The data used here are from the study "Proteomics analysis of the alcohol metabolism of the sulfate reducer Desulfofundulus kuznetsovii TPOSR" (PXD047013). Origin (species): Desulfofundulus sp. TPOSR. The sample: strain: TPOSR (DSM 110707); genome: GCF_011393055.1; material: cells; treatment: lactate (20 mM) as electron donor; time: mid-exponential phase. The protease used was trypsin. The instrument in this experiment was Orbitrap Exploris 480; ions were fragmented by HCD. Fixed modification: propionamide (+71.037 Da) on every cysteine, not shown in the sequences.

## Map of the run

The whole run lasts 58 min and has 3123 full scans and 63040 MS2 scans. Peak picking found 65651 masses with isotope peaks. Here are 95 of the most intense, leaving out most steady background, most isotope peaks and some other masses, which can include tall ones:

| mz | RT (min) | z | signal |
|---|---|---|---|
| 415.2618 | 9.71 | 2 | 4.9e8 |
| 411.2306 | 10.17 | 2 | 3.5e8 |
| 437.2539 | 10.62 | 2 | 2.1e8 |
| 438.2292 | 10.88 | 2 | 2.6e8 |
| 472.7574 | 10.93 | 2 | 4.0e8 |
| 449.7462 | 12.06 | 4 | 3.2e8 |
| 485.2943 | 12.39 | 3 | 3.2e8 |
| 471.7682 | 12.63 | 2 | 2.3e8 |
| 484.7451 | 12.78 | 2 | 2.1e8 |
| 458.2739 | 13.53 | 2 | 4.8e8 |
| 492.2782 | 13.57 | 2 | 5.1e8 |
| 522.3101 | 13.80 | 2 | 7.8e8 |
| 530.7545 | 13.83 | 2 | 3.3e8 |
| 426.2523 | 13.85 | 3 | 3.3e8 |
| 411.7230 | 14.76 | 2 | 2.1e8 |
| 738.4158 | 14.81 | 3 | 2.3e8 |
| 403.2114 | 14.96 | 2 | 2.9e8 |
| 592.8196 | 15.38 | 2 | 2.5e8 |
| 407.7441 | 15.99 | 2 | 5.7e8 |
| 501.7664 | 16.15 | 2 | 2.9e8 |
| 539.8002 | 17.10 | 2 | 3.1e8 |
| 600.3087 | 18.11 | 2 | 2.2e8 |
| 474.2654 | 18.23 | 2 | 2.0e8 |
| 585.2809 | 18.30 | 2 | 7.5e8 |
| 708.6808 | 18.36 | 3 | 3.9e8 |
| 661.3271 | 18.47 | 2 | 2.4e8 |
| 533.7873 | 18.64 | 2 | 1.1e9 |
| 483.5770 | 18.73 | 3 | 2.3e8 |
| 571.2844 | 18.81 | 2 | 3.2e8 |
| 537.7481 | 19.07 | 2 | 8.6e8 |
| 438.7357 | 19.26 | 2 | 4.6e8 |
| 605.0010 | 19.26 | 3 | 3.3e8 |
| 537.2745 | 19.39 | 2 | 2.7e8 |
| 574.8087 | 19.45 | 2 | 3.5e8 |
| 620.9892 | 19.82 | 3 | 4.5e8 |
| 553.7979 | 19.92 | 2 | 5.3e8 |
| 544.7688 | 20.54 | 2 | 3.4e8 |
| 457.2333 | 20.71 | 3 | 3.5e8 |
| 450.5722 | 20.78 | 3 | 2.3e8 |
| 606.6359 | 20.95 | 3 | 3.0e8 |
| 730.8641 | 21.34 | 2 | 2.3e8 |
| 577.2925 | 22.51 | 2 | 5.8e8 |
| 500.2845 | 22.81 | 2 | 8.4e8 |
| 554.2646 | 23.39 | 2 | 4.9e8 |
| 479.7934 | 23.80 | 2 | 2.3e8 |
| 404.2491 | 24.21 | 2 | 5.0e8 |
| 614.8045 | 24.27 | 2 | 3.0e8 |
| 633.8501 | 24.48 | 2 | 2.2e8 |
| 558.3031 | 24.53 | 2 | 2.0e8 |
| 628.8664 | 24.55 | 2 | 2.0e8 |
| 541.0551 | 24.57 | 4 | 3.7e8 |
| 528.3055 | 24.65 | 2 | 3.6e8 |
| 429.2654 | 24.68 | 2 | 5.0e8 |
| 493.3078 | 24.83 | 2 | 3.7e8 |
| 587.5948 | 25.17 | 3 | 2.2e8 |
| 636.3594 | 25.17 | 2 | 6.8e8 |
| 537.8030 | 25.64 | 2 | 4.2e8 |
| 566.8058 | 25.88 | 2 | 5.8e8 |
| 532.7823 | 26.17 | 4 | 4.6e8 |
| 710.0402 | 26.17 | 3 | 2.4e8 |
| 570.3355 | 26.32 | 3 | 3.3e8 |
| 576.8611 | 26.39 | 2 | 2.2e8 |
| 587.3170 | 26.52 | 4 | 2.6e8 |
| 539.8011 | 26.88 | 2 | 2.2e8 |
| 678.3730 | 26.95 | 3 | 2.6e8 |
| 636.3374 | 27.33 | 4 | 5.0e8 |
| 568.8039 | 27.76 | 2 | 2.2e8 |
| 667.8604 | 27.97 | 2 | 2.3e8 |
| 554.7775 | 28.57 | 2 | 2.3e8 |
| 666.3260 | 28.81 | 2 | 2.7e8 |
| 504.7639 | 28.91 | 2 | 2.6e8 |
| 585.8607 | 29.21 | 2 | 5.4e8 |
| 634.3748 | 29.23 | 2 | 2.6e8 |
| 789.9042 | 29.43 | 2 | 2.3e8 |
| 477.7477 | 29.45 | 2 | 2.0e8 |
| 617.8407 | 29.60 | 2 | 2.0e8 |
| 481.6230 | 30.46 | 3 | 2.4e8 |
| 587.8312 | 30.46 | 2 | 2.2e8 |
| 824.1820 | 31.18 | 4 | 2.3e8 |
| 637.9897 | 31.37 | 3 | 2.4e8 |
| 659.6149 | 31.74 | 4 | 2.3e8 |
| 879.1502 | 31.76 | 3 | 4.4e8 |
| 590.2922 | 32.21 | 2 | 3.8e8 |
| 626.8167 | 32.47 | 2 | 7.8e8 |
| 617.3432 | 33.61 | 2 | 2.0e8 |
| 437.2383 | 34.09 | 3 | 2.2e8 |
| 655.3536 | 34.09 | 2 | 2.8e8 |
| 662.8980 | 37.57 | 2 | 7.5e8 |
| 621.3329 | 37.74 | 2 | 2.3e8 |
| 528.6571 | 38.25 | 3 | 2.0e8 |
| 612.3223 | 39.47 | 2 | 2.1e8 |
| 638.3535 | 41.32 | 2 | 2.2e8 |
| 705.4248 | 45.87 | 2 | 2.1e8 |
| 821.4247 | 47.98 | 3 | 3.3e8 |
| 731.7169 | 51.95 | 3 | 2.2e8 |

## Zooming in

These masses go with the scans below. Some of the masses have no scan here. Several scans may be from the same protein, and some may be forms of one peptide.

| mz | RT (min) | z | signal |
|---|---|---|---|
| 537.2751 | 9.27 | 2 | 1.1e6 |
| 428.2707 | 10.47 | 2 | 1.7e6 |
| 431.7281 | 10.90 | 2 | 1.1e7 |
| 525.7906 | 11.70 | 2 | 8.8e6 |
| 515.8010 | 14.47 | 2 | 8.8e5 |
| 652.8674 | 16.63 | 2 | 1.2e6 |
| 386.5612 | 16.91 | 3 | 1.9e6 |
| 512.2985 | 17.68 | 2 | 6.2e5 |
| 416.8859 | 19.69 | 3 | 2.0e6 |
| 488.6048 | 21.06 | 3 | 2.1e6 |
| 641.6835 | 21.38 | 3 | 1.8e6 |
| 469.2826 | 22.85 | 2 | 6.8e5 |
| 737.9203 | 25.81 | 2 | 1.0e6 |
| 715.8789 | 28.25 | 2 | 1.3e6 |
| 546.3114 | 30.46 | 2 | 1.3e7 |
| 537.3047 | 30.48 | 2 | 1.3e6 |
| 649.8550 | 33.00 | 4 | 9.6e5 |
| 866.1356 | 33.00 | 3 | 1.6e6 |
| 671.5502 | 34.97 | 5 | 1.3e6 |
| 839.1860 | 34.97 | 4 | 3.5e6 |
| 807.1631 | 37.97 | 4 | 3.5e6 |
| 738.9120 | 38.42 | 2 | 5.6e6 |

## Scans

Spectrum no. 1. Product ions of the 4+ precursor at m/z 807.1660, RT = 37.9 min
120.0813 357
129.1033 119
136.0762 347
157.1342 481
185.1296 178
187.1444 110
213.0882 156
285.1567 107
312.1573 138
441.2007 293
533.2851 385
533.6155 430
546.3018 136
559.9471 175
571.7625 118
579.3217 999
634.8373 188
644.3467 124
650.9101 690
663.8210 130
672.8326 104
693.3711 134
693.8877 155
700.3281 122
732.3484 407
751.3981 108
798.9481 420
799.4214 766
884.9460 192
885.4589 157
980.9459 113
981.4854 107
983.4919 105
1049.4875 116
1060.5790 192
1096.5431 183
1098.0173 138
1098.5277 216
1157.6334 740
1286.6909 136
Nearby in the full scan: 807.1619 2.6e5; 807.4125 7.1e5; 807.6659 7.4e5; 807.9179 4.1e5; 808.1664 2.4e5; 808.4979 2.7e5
Peptide: ALYGADKVYDFTLGNPDVEPPAAFKEELR
Probability: 0.90
Matched peaks: 579.3217 is y10++ | 799.4214 is y14++ | 1157.6334 is y10 | 157.1342 is a2 | 533.6155 is y14+++ isotope | 533.2851 is y14+++ | 120.0813 is F immonium | 136.0762 is Y immonium | 441.2007 is internal PDVE | 884.9460 is y16++ | 1060.5790 is y9 | 634.8373 is y11-H2O++ | 1096.5431 is b10 | 185.1296 is b2 | 213.0882 is internal PD | 312.1573 is internal PDV | 546.3018 is y4 | 1286.6909 is y11 | 693.3711 is y12++ | 663.8210 is b12-H2O++ | 644.3467 is internal PAAFKE | 981.4854 is b9 | 285.1567 is internal LGN | 983.4919 is y18-NH3++ | 672.8326 is b12++

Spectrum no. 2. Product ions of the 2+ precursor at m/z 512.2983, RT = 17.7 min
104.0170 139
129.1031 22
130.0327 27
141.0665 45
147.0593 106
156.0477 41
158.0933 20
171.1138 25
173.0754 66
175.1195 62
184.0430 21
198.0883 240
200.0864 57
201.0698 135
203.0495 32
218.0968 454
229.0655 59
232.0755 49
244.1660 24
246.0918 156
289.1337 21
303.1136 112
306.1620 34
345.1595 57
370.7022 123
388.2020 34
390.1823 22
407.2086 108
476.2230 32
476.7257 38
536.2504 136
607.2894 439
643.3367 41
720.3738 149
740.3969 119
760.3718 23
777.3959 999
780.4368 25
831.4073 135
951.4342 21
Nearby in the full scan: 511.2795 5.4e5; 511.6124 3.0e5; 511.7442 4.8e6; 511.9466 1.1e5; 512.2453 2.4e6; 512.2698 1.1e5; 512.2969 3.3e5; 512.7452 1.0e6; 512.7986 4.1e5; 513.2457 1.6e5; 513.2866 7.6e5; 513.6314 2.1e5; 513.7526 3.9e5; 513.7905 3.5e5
Peptide: IGLPPSPSQK
Probability: 0.45
Alternative assignments: anything else (0.55)
Matched peaks: 370.7022 is y7++ | 740.3969 is y7 | 643.3367 is y6 | 171.1138 is b2 | 129.1031 is y1-H2O
Probably co-isolated: ACGLAETMR/2 at m/z 511.74, with 175.1195 is y1 | 246.0918 is b2 | 303.1136 is b3 | 306.1620 is y2 | 407.2086 is y3 | 536.2504 is y4 | 607.2894 is y5 | 720.3738 is y6 | 777.3959 is y7 | 951.4342 is y8

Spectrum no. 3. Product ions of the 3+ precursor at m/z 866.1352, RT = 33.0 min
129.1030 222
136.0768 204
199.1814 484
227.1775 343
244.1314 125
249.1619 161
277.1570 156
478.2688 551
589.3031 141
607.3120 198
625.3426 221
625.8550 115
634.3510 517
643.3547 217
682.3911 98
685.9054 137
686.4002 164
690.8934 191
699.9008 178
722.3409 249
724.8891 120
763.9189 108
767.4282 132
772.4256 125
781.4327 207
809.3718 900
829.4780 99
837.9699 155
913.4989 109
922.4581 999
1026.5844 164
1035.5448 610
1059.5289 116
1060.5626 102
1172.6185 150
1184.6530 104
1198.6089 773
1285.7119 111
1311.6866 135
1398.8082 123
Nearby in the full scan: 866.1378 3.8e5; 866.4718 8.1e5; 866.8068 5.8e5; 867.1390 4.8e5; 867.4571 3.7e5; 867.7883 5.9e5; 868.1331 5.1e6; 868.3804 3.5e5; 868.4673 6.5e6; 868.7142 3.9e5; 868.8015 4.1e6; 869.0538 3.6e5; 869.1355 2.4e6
Peptide: LLDKKGQ[Deamidated]ELGTTIYLISDEPYAK
Probability: 0.90
Matched peaks: 922.4581 is y8 | 809.3718 is y7 | 1198.6089 is y10 | 1035.5448 is y9 | 478.2688 is y4 | 634.3510 is b12-H2O++ | 199.1814 is a2 | 227.1775 is b2 | 722.3409 is y6 | 129.1030 is y1-H2O | 643.3547 is b12++ | 781.4327 is b14++ | 136.0768 is Y immonium | 607.3120 is y5 | 690.8934 is b13-H2O++ | 699.9008 is b13++ | 1026.5844 is b9 | 249.1619 is internal IY-CO | 277.1570 is internal IY | 837.9699 is b15++ | 589.3031 is y5-H2O | 1311.6866 is y11 | 767.4282 is b7-NH3 | 772.4256 is b14-H2O++ | 244.1314 is internal DK | 1398.8082 is b13 | 1285.7119 is b12 | 913.4989 is b8 | 1184.6530 is b11

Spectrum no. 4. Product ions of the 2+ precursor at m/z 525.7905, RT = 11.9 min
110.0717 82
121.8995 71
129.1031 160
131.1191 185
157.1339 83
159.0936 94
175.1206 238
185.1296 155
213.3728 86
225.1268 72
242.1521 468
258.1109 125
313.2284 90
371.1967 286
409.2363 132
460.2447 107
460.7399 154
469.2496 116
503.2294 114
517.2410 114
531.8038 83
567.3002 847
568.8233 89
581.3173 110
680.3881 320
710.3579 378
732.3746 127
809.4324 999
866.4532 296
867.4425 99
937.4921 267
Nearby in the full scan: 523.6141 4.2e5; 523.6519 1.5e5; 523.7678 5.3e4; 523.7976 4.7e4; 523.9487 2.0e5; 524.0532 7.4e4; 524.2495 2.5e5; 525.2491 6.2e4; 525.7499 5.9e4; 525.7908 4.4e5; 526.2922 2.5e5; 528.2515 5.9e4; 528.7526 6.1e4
Peptide: IQELPSHAR
Probability: 0.99
Matched peaks: 809.4324 is y7 | 567.3002 is y5 | 242.1521 is b2 | 680.3881 is y6 | 371.1967 is b3 | 937.4921 is y8 | 175.1206 is y1 | 460.7399 is y8-NH3++ | 258.1109 is internal QE | 469.2496 is y8++ | 460.2447 is y8-H2O++ | 110.0717 is H immonium | 225.1268 is b2-NH3

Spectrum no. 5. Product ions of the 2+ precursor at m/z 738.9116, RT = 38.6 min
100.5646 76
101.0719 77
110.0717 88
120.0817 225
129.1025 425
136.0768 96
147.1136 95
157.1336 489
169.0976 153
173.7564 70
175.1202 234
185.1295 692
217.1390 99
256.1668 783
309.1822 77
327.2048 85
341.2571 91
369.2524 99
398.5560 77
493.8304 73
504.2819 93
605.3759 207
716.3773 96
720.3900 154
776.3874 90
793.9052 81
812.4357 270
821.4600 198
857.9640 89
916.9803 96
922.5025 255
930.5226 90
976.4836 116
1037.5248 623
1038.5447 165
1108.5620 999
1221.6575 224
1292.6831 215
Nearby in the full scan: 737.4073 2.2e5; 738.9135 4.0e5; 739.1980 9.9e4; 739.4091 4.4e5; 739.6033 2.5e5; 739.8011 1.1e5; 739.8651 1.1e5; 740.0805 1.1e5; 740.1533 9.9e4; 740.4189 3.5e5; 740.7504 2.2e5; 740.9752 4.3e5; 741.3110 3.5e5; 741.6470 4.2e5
Peptide: ALAIADTTDFGILR
Probability: 0.99
Matched peaks: 1108.5620 is y10 | 256.1668 is b3 | 185.1295 is b2 | 1037.5248 is y9 | 157.1336 is a2 | 922.5025 is y8 | 175.1202 is y1 | 120.0817 is F immonium | 1221.6575 is y11 | 1292.6831 is y12 | 605.3759 is y5 | 821.4600 is y7 | 720.3900 is y6 | 369.2524 is b4 | 341.2571 is a4

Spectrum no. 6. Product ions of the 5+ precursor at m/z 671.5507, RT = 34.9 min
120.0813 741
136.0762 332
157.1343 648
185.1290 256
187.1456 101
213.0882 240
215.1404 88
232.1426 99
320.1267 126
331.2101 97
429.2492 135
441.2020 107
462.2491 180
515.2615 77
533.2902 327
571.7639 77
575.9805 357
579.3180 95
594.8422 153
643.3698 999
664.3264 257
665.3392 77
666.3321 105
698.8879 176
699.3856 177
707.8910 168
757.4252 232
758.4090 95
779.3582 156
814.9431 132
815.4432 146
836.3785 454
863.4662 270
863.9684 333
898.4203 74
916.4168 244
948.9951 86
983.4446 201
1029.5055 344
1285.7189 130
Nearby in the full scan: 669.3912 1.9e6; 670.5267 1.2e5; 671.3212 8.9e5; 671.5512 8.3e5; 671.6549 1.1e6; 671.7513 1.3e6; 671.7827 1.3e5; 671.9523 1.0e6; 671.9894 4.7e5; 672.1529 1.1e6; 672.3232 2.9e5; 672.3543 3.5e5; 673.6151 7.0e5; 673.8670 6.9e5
Against scan 1, the neutral mass is about 128.08 Da heavier. Shared peaks include that scan's b2. Moved by the same mass, divided by the ion's charge: that scan's y10++ to 643.3698 (y11++ here), y12++ to 757.4252 (y13++ here), y14++ to 863.4662 (y15++ here), y14+++ to 575.9805 (y15+++ here), y16++ to 948.9951 (y17++ here).
Peptide: ALYGADKVYDFTLGNPDVEPPAAFKEELRK
Probability: 0.90
Matched peaks: 643.3698 is y11++ | 120.0813 is F immonium | 157.1343 is a2 | 575.9805 is y15+++ | 863.9684 is y15++ isotope | 136.0762 is Y immonium | 863.4662 is y15++ | 185.1290 is b2 | 213.0882 is internal PD | 757.4252 is y13++ | 699.3856 is y12-H2O++ isotope | 698.8879 is y12-H2O++ | 707.8910 is y12++ | 594.8422 is y10++ | 815.4432 is y14++ isotope | 429.2492 is y11+++ | 814.9431 is y14++ | 441.2020 is internal PDVE | 948.9951 is y17++
Probably co-isolated: TIYHAGDTGLFGDMAMVGR/3 at m/z 671.32, with 215.1404 is b2 | 232.1426 is y2 | 331.2101 is y3 | 462.2491 is y4 | 515.2615 is b4 | 533.2902 is y5 | 664.3264 is y6 | 779.3582 is y7 | 836.3785 is y8 | 916.4168 is b9 | 983.4446 is y9 | 1029.5055 is b10

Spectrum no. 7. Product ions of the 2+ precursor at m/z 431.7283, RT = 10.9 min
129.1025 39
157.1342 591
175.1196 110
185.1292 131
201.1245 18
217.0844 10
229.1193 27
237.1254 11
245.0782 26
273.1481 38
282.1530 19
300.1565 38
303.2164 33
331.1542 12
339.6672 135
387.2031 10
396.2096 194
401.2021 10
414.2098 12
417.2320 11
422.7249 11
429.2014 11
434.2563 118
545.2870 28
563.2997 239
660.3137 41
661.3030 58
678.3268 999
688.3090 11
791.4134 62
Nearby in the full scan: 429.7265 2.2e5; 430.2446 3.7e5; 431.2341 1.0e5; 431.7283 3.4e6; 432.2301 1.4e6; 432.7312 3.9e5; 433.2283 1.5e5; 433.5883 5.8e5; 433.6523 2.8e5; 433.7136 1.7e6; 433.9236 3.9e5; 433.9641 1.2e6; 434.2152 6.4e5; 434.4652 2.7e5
Peptide: ALDMAVSR
Probability: 0.70
Alternative assignments: anything else (0.30)
Matched peaks: 678.3268 is y6 | 157.1342 is a2 | 563.2997 is y5 | 396.2096 is y7++ | 339.6672 is y6++ | 185.1292 is b2 | 175.1196 is y1 | 791.4134 is y7 | 661.3030 is y6-NH3 | 660.3137 is y6-H2O | 300.1565 is b3 | 273.1481 is y5-H2O++ | 545.2870 is y5-H2O | 229.1193 is internal LD | 282.1530 is y5++ | 201.1245 is internal LD-CO | 331.1542 is y6-NH3++ | 422.7249 is parent-H2O++ | 387.2031 is y7-H2O++

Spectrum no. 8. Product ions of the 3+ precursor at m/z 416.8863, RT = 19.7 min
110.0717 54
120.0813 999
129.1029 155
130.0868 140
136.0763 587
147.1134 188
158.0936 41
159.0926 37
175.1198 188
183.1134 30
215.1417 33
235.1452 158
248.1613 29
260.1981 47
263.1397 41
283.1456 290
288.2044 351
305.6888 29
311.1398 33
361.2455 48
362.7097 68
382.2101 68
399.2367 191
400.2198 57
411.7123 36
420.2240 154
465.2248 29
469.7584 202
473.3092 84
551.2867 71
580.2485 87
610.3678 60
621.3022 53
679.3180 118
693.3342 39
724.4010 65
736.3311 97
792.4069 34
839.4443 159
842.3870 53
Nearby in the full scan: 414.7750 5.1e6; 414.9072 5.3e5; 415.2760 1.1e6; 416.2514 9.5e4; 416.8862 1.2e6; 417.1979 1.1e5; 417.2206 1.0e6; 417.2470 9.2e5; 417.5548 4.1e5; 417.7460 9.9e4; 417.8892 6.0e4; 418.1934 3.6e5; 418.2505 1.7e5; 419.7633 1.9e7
Peptide: FYVDNHGGVIK
Probability: 0.99
Matched peaks: 120.0813 is F immonium | 136.0763 is Y immonium | 283.1456 is a2 | 469.7584 is y9++ | 147.1134 is y1 | 839.4443 is y8 | 235.1452 is internal YV-CO | 129.1029 is y1-H2O | 420.2240 is y8++ | 130.0868 is y1-NH3 | 473.3092 is y5 | 551.2867 is y10++ | 382.2101 is a3 | 362.7097 is y7++ | 610.3678 is y6 | 110.0717 is H immonium | 260.1981 is y2 | 263.1397 is internal YV | 411.7123 is y8-NH3++ | 311.1398 is b2 | 305.6888 is y6++

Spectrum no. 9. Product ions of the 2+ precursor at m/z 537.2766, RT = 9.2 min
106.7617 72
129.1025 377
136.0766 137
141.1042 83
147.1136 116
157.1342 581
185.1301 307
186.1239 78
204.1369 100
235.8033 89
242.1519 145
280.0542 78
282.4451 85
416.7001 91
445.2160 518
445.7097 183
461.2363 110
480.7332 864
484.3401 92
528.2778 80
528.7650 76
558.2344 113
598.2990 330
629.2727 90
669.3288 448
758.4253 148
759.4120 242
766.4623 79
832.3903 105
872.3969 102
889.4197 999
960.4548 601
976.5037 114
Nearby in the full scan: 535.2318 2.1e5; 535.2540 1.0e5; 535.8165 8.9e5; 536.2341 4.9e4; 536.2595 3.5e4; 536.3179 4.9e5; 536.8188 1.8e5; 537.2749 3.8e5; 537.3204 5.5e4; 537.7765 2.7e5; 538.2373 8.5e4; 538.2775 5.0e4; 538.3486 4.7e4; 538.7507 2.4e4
Peptide: IAGYAHEQGK
Probability: 0.99
Matched peaks: 889.4197 is y8 | 480.7332 is y9++ | 960.4548 is y9 | 157.1342 is a2 | 445.2160 is y8++ | 669.3288 is y6 | 129.1025 is y1-H2O | 598.2990 is y5 | 185.1301 is b2 | 242.1519 is b3 | 136.0766 is Y immonium | 147.1136 is y1 | 461.2363 is y4 | 832.3903 is y7 | 872.3969 is y8-NH3 | 204.1369 is y2 | 416.7001 is y7++ | 528.2778 is parent-H2O++ | 186.1239 is y2-H2O | 528.7650 is parent-NH3++

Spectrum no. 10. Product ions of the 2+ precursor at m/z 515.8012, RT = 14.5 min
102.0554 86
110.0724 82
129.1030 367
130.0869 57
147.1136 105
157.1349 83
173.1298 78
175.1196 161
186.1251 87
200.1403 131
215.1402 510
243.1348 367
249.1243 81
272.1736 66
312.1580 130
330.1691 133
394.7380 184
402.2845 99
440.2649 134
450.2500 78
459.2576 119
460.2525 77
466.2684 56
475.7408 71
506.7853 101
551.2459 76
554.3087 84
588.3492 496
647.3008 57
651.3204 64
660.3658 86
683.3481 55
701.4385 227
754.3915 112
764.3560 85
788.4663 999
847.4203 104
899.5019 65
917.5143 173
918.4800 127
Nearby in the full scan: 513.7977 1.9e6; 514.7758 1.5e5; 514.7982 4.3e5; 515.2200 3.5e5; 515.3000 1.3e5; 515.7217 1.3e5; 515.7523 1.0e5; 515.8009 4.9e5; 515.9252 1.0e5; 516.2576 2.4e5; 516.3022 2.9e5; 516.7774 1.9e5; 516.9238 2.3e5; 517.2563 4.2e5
Peptide: LESLGEVRK
Probability: 0.99
Matched peaks: 788.4663 is y7 | 215.1402 is a2 | 588.3492 is y5 | 129.1030 is y1-H2O | 243.1348 is b2 | 701.4385 is y6 | 394.7380 is y7++ | 917.5143 is y8 | 330.1691 is b3 | 312.1580 is b3-H2O | 459.2576 is y8++ | 147.1136 is y1 | 402.2845 is y3 | 102.0554 is E immonium | 450.2500 is y8-H2O++ | 899.5019 is y8-H2O | 130.0869 is y1-NH3

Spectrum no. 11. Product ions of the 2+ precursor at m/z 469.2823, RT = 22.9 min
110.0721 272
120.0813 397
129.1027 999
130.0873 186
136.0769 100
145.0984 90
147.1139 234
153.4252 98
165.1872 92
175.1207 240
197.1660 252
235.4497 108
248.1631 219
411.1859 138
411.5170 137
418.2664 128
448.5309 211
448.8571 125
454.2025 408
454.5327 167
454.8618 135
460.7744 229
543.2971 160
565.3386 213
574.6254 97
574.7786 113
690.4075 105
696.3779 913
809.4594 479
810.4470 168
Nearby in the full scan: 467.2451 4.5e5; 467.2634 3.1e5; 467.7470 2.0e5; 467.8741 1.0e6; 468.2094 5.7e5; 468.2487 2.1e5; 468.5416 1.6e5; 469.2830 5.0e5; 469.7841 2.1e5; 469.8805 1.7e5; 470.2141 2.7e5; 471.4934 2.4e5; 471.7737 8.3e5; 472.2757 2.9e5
Peptide: KIMFGLTK
Probability: 0.99
Matched peaks: 129.1027 is y1-H2O | 696.3779 is y6 | 809.4594 is y7 | 120.0813 is F immonium | 147.1139 is y1 | 460.7744 is parent-NH3++ | 248.1631 is y2 | 565.3386 is y5 | 130.0873 is y1-NH3 | 418.2664 is y4 | 690.4075 is b6

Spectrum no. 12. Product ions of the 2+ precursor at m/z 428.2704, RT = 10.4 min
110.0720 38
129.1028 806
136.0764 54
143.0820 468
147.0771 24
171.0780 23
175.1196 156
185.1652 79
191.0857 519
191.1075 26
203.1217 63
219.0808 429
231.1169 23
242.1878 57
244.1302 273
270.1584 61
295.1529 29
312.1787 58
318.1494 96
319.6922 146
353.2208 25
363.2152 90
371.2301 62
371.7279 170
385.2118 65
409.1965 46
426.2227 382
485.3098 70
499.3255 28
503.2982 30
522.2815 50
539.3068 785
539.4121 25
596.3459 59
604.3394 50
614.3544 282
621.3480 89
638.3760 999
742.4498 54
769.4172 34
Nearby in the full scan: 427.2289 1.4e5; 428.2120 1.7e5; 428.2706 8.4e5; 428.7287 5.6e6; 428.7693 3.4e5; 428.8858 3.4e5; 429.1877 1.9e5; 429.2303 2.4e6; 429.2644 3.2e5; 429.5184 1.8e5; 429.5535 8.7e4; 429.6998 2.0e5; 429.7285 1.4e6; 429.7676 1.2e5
Peptide: LKEIPGAK
Probability: 0.75
Alternative assignments: anything else (0.25)
Matched peaks: 129.1028 is y1-H2O | 614.3544 is y6 | 371.7279 is y7++ | 363.2152 is y7-NH3++ | 485.3098 is y5 | 371.2301 is b3 | 596.3459 is y6-H2O | 242.1878 is b2 | 742.4498 is y7 | 353.2208 is b3-H2O
Probably co-isolated: SMVINHR/2 at m/z 428.73, with 175.1196 is y1 | 219.0808 is b2 | 312.1787 is y2 | 318.1494 is b3 | 426.2227 is y3 | 539.3068 is y4 | 638.3760 is y5 | 769.4172 is y6

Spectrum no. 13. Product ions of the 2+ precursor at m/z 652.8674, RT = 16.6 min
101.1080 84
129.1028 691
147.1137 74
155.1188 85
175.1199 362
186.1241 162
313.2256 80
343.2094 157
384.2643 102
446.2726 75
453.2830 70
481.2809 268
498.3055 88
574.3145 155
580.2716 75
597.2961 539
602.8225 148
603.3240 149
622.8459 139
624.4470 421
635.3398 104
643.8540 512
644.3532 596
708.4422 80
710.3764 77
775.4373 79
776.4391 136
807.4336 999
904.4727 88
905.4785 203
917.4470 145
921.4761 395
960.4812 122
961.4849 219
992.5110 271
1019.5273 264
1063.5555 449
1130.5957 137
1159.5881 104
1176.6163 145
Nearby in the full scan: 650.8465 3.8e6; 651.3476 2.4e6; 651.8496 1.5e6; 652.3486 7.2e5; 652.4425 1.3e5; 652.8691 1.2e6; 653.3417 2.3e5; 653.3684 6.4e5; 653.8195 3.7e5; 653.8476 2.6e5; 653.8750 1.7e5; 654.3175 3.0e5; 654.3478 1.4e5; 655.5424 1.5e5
Peptide: KLAANPIPGMHR
Probability: 0.99
Matched peaks: 807.4336 is y7 | 644.3532 is parent-NH3++ | 597.2961 is y5 | 643.8540 is parent-H2O++ | 1063.5555 is y10 | 921.4761 is y8 | 175.1199 is y1 | 992.5110 is y9 | 481.2809 is b5-NH3 | 1176.6163 is y11 | 384.2643 is b4 | 498.3055 is b5 | 101.1080 is a1 | 708.4422 is b7 | 313.2256 is b3 | 710.3764 is y6 | 580.2716 is y5-NH3

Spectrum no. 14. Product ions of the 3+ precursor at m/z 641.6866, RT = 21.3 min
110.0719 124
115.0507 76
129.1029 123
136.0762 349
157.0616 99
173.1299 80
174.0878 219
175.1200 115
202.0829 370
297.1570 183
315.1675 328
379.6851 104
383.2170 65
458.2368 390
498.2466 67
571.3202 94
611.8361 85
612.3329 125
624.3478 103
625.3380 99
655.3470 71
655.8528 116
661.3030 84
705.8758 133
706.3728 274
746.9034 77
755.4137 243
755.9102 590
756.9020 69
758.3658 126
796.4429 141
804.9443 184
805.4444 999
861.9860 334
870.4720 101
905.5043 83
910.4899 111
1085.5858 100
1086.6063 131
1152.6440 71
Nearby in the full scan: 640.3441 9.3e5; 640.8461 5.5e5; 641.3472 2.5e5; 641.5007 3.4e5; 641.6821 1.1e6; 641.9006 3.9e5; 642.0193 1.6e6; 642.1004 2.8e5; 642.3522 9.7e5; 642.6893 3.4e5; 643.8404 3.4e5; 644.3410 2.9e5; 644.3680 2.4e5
Peptide: NSIVVTSHSKDLALPGER
Probability: 0.99
Matched peaks: 458.2368 is y4 | 202.0829 is b2 | 315.1675 is b3 | 755.4137 is y14++ | 174.0878 is a2 | 804.9443 is y15++ | 297.1570 is b3-H2O | 705.8758 is y13++ | 612.3329 is y11++ isotope | 110.0719 is H immonium | 175.1200 is y1 | 624.3478 is y6-H2O | 870.4720 is y8 | 1085.5858 is y10 | 625.3380 is y6-NH3 | 571.3202 is y5 | 611.8361 is y11++ | 746.9034 is y14-NH3++ | 655.3470 is y12++

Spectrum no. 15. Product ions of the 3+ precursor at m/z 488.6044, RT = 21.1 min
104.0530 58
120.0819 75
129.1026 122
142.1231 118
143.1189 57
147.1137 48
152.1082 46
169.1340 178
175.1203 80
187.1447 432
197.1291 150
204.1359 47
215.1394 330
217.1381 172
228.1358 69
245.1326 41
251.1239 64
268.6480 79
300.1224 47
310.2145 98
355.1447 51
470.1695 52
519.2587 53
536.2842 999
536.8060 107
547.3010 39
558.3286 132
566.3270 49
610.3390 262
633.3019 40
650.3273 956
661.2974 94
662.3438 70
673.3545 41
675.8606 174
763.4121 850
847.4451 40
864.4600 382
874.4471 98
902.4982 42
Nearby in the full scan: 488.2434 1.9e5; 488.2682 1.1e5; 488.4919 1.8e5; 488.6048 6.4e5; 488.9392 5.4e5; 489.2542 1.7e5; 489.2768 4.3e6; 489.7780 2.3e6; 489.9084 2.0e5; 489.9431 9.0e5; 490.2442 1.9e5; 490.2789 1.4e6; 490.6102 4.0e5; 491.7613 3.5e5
Peptide: IMFGLTKDPEKGK
Probability: 0.99
Matched peaks: 610.3390 is y11++ | 675.8606 is y12++ | 217.1381 is a2 | 558.3286 is y5 | 129.1026 is y1-H2O | 536.8060 is y10++ | 120.0819 is F immonium | 104.0530 is M immonium | 147.1137 is y1 | 204.1359 is y2 | 902.4982 is y8 | 245.1326 is b2 | 673.3545 is y6

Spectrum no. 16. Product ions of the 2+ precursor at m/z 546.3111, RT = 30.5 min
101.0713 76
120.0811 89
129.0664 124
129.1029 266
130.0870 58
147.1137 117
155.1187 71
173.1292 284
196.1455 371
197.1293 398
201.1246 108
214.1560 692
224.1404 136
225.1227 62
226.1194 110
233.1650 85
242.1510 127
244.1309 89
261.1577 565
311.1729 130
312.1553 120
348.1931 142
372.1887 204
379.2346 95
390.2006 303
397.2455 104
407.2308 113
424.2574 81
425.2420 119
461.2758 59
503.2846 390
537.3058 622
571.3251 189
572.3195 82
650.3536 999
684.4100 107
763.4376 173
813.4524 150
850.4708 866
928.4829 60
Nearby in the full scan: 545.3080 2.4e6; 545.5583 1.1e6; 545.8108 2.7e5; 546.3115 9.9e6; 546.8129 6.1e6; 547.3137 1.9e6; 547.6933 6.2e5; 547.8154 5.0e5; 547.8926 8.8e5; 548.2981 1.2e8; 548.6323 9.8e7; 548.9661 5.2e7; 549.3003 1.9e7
Peptide: QISIFLENK
Probability: 0.99
Matched peaks: 650.3536 is y5 | 850.4708 is y7 | 214.1560 is a2 | 537.3058 is parent-H2O++ | 261.1577 is y2 | 503.2846 is y4 | 390.2006 is y3 | 173.1292 is internal IS-CO | 129.1029 is y1-H2O | 372.1887 is y3-H2O | 571.3251 is b5-H2O | 763.4376 is y6 | 813.4524 is b7-H2O | 348.1931 is internal SIF | 224.1404 is b2-H2O | 311.1729 is b3-H2O | 242.1510 is b2 | 312.1553 is b3-NH3 | 425.2420 is b4-NH3 | 147.1137 is y1 | 201.1246 is internal IS | 684.4100 is b6-H2O | 120.0811 is F immonium | 244.1309 is y2-NH3 | 424.2574 is b4-H2O | 101.0713 is a1 | 225.1227 is b2-NH3 | 928.4829 is b8-NH3 | 461.2758 is internal ISIF | 130.0870 is y1-NH3

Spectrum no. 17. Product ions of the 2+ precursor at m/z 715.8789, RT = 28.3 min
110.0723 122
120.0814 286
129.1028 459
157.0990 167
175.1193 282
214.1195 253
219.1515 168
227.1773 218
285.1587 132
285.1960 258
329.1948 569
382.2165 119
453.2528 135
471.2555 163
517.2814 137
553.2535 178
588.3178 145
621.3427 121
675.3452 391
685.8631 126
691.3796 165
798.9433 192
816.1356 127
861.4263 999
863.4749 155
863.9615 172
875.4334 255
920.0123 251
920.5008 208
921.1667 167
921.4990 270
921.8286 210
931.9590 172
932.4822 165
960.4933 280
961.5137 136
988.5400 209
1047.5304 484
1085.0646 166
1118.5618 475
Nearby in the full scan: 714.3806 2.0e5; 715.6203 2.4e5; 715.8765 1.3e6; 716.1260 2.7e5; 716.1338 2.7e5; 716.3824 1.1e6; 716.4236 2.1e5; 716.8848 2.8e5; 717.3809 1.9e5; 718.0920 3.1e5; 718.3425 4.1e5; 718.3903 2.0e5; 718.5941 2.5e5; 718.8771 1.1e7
Peptide: VGGVASVWSAGGVER
Probability: 0.99
Matched peaks: 861.4263 is y8 | 1047.5304 is y10 | 1118.5618 is y11 | 129.1028 is a2 | 675.3452 is y7 | 175.1193 is y1 | 960.4933 is y9 | 214.1195 is b3 | 157.0990 is b2 | 471.2555 is b6 | 588.3178 is y6 | 517.2814 is y5 | 453.2528 is b6-H2O | 285.1587 is internal GGVA

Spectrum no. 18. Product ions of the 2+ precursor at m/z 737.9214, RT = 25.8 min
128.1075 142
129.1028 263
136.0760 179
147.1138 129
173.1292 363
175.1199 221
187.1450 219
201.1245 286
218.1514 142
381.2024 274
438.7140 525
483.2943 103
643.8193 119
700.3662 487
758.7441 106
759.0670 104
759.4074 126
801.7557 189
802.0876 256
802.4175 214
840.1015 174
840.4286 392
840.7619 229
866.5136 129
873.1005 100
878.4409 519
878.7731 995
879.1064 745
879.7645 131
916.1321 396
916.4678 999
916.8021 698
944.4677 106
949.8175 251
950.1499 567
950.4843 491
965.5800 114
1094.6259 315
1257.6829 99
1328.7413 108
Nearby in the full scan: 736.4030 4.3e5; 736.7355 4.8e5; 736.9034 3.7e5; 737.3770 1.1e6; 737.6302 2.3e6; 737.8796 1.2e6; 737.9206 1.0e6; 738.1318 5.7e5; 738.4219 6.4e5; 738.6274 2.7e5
Peptide: no reliable match

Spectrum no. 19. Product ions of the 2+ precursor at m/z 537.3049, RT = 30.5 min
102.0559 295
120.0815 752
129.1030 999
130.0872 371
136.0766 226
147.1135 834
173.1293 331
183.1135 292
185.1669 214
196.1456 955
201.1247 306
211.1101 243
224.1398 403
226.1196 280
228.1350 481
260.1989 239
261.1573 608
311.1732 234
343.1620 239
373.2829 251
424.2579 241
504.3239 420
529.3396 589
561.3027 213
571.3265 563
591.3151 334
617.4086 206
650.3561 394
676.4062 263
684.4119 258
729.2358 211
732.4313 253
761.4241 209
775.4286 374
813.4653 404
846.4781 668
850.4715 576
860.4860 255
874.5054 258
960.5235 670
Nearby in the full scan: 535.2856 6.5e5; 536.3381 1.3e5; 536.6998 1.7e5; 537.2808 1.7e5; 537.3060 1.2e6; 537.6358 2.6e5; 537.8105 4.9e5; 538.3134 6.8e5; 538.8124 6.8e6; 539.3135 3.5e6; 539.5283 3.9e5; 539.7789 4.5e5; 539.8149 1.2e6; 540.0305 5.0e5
Peptide: no confident match

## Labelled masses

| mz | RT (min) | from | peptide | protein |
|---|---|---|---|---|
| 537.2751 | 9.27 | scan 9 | IAGYAHEQGK | der |
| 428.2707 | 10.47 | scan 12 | LKEIPGAK (uncertain) | Hydrophobic/amphiphilic exporter-1, HAE1 family (A0A1M6I0K6), if the peptide is right |
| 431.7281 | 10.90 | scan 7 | ALDMAVSR (uncertain) | Isoprenyl transferase (A0A1M6B3B6), if the peptide is right |
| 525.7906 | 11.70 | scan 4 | IQELPSHAR | Isoprenyl transferase (A0A1M6B3B6) |
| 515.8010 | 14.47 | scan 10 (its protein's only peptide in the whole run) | LESLGEVRK | Transcriptional regulator (A0A6N7IR25) (rests on one peptide) |
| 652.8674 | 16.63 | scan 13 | KLAANPIPGMHR | Aspartate aminotransferase (A0A1M6MMJ2) |
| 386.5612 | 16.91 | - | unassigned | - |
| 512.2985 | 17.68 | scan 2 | IGLPPSPSQK (only a guess) | tRNA 2-selenouridine synthase (A0A1M6B7S0), if the peptide is right |
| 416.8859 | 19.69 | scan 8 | FYVDNHGGVIK | Aspartate aminotransferase (A0A1M6MMJ2) |
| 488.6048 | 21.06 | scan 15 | IMFGLTKDPEKGK | DUF4264 domain-containing protein (A0A1M6DG56) |
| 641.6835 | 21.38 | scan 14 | NSIVVTSHSKDLALPGER | Aspartate aminotransferase (A0A1M6MMJ2) |
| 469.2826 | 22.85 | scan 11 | KIMFGLTK | DUF4264 domain-containing protein (A0A1M6DG56) |
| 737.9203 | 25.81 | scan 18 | unassigned | - |
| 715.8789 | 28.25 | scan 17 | VGGVASVWSAGGVER | Hydrophobic/amphiphilic exporter-1, HAE1 family (A0A1M6I0K6) |
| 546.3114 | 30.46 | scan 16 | QISIFLENK | Uncharacterized conserved protein, contains tandem ACT domains (A0A1M6KRE1) |
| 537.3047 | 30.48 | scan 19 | unassigned | - |
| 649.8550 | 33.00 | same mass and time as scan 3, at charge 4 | LLDKKGQ[Deamidated]ELGTTIYLISDEPYAK | a variant or close relative of Aspartate aminotransferase (A0A1M6MMJ2) |
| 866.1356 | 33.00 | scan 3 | LLDKKGQ[Deamidated]ELGTTIYLISDEPYAK | a variant or close relative of Aspartate aminotransferase (A0A1M6MMJ2) |
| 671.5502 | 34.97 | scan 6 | ALYGADKVYDFTLGNPDVEPPAAFKEELRK | Aspartate aminotransferase (A0A1M6MMJ2) |
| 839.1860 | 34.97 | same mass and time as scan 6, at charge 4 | ALYGADKVYDFTLGNPDVEPPAAFKEELRK | Aspartate aminotransferase (A0A1M6MMJ2) |
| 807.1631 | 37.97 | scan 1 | ALYGADKVYDFTLGNPDVEPPAAFKEELR | Aspartate aminotransferase (A0A1M6MMJ2) |
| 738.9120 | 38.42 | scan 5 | ALAIADTTDFGILR | Uncharacterized conserved protein, contains tandem ACT domains (A0A1M6KRE1) |

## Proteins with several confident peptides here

- Scans 1, 3, 6, 8, 13 and 14: 6 peptides of Aspartate aminotransferase (SAMN02745219_03478, A0A1M6MMJ2, Desulfofundulus thermosubterraneus) or of its close relatives.
- Scans 5 and 16: 2 peptides of Uncharacterized conserved protein, contains tandem ACT domains (SAMN02745219_02954, A0A1M6KRE1, Desulfofundulus thermosubterraneus). These scans cover residues 5-13 and 33-46 of its 143 residues.
- Scans 11 and 15: 2 peptides of DUF4264 domain-containing protein (SAMN02745219_00904, A0A1M6DG56, Desulfofundulus thermosubterraneus). These scans cover residues 37-50 of its 58 residues.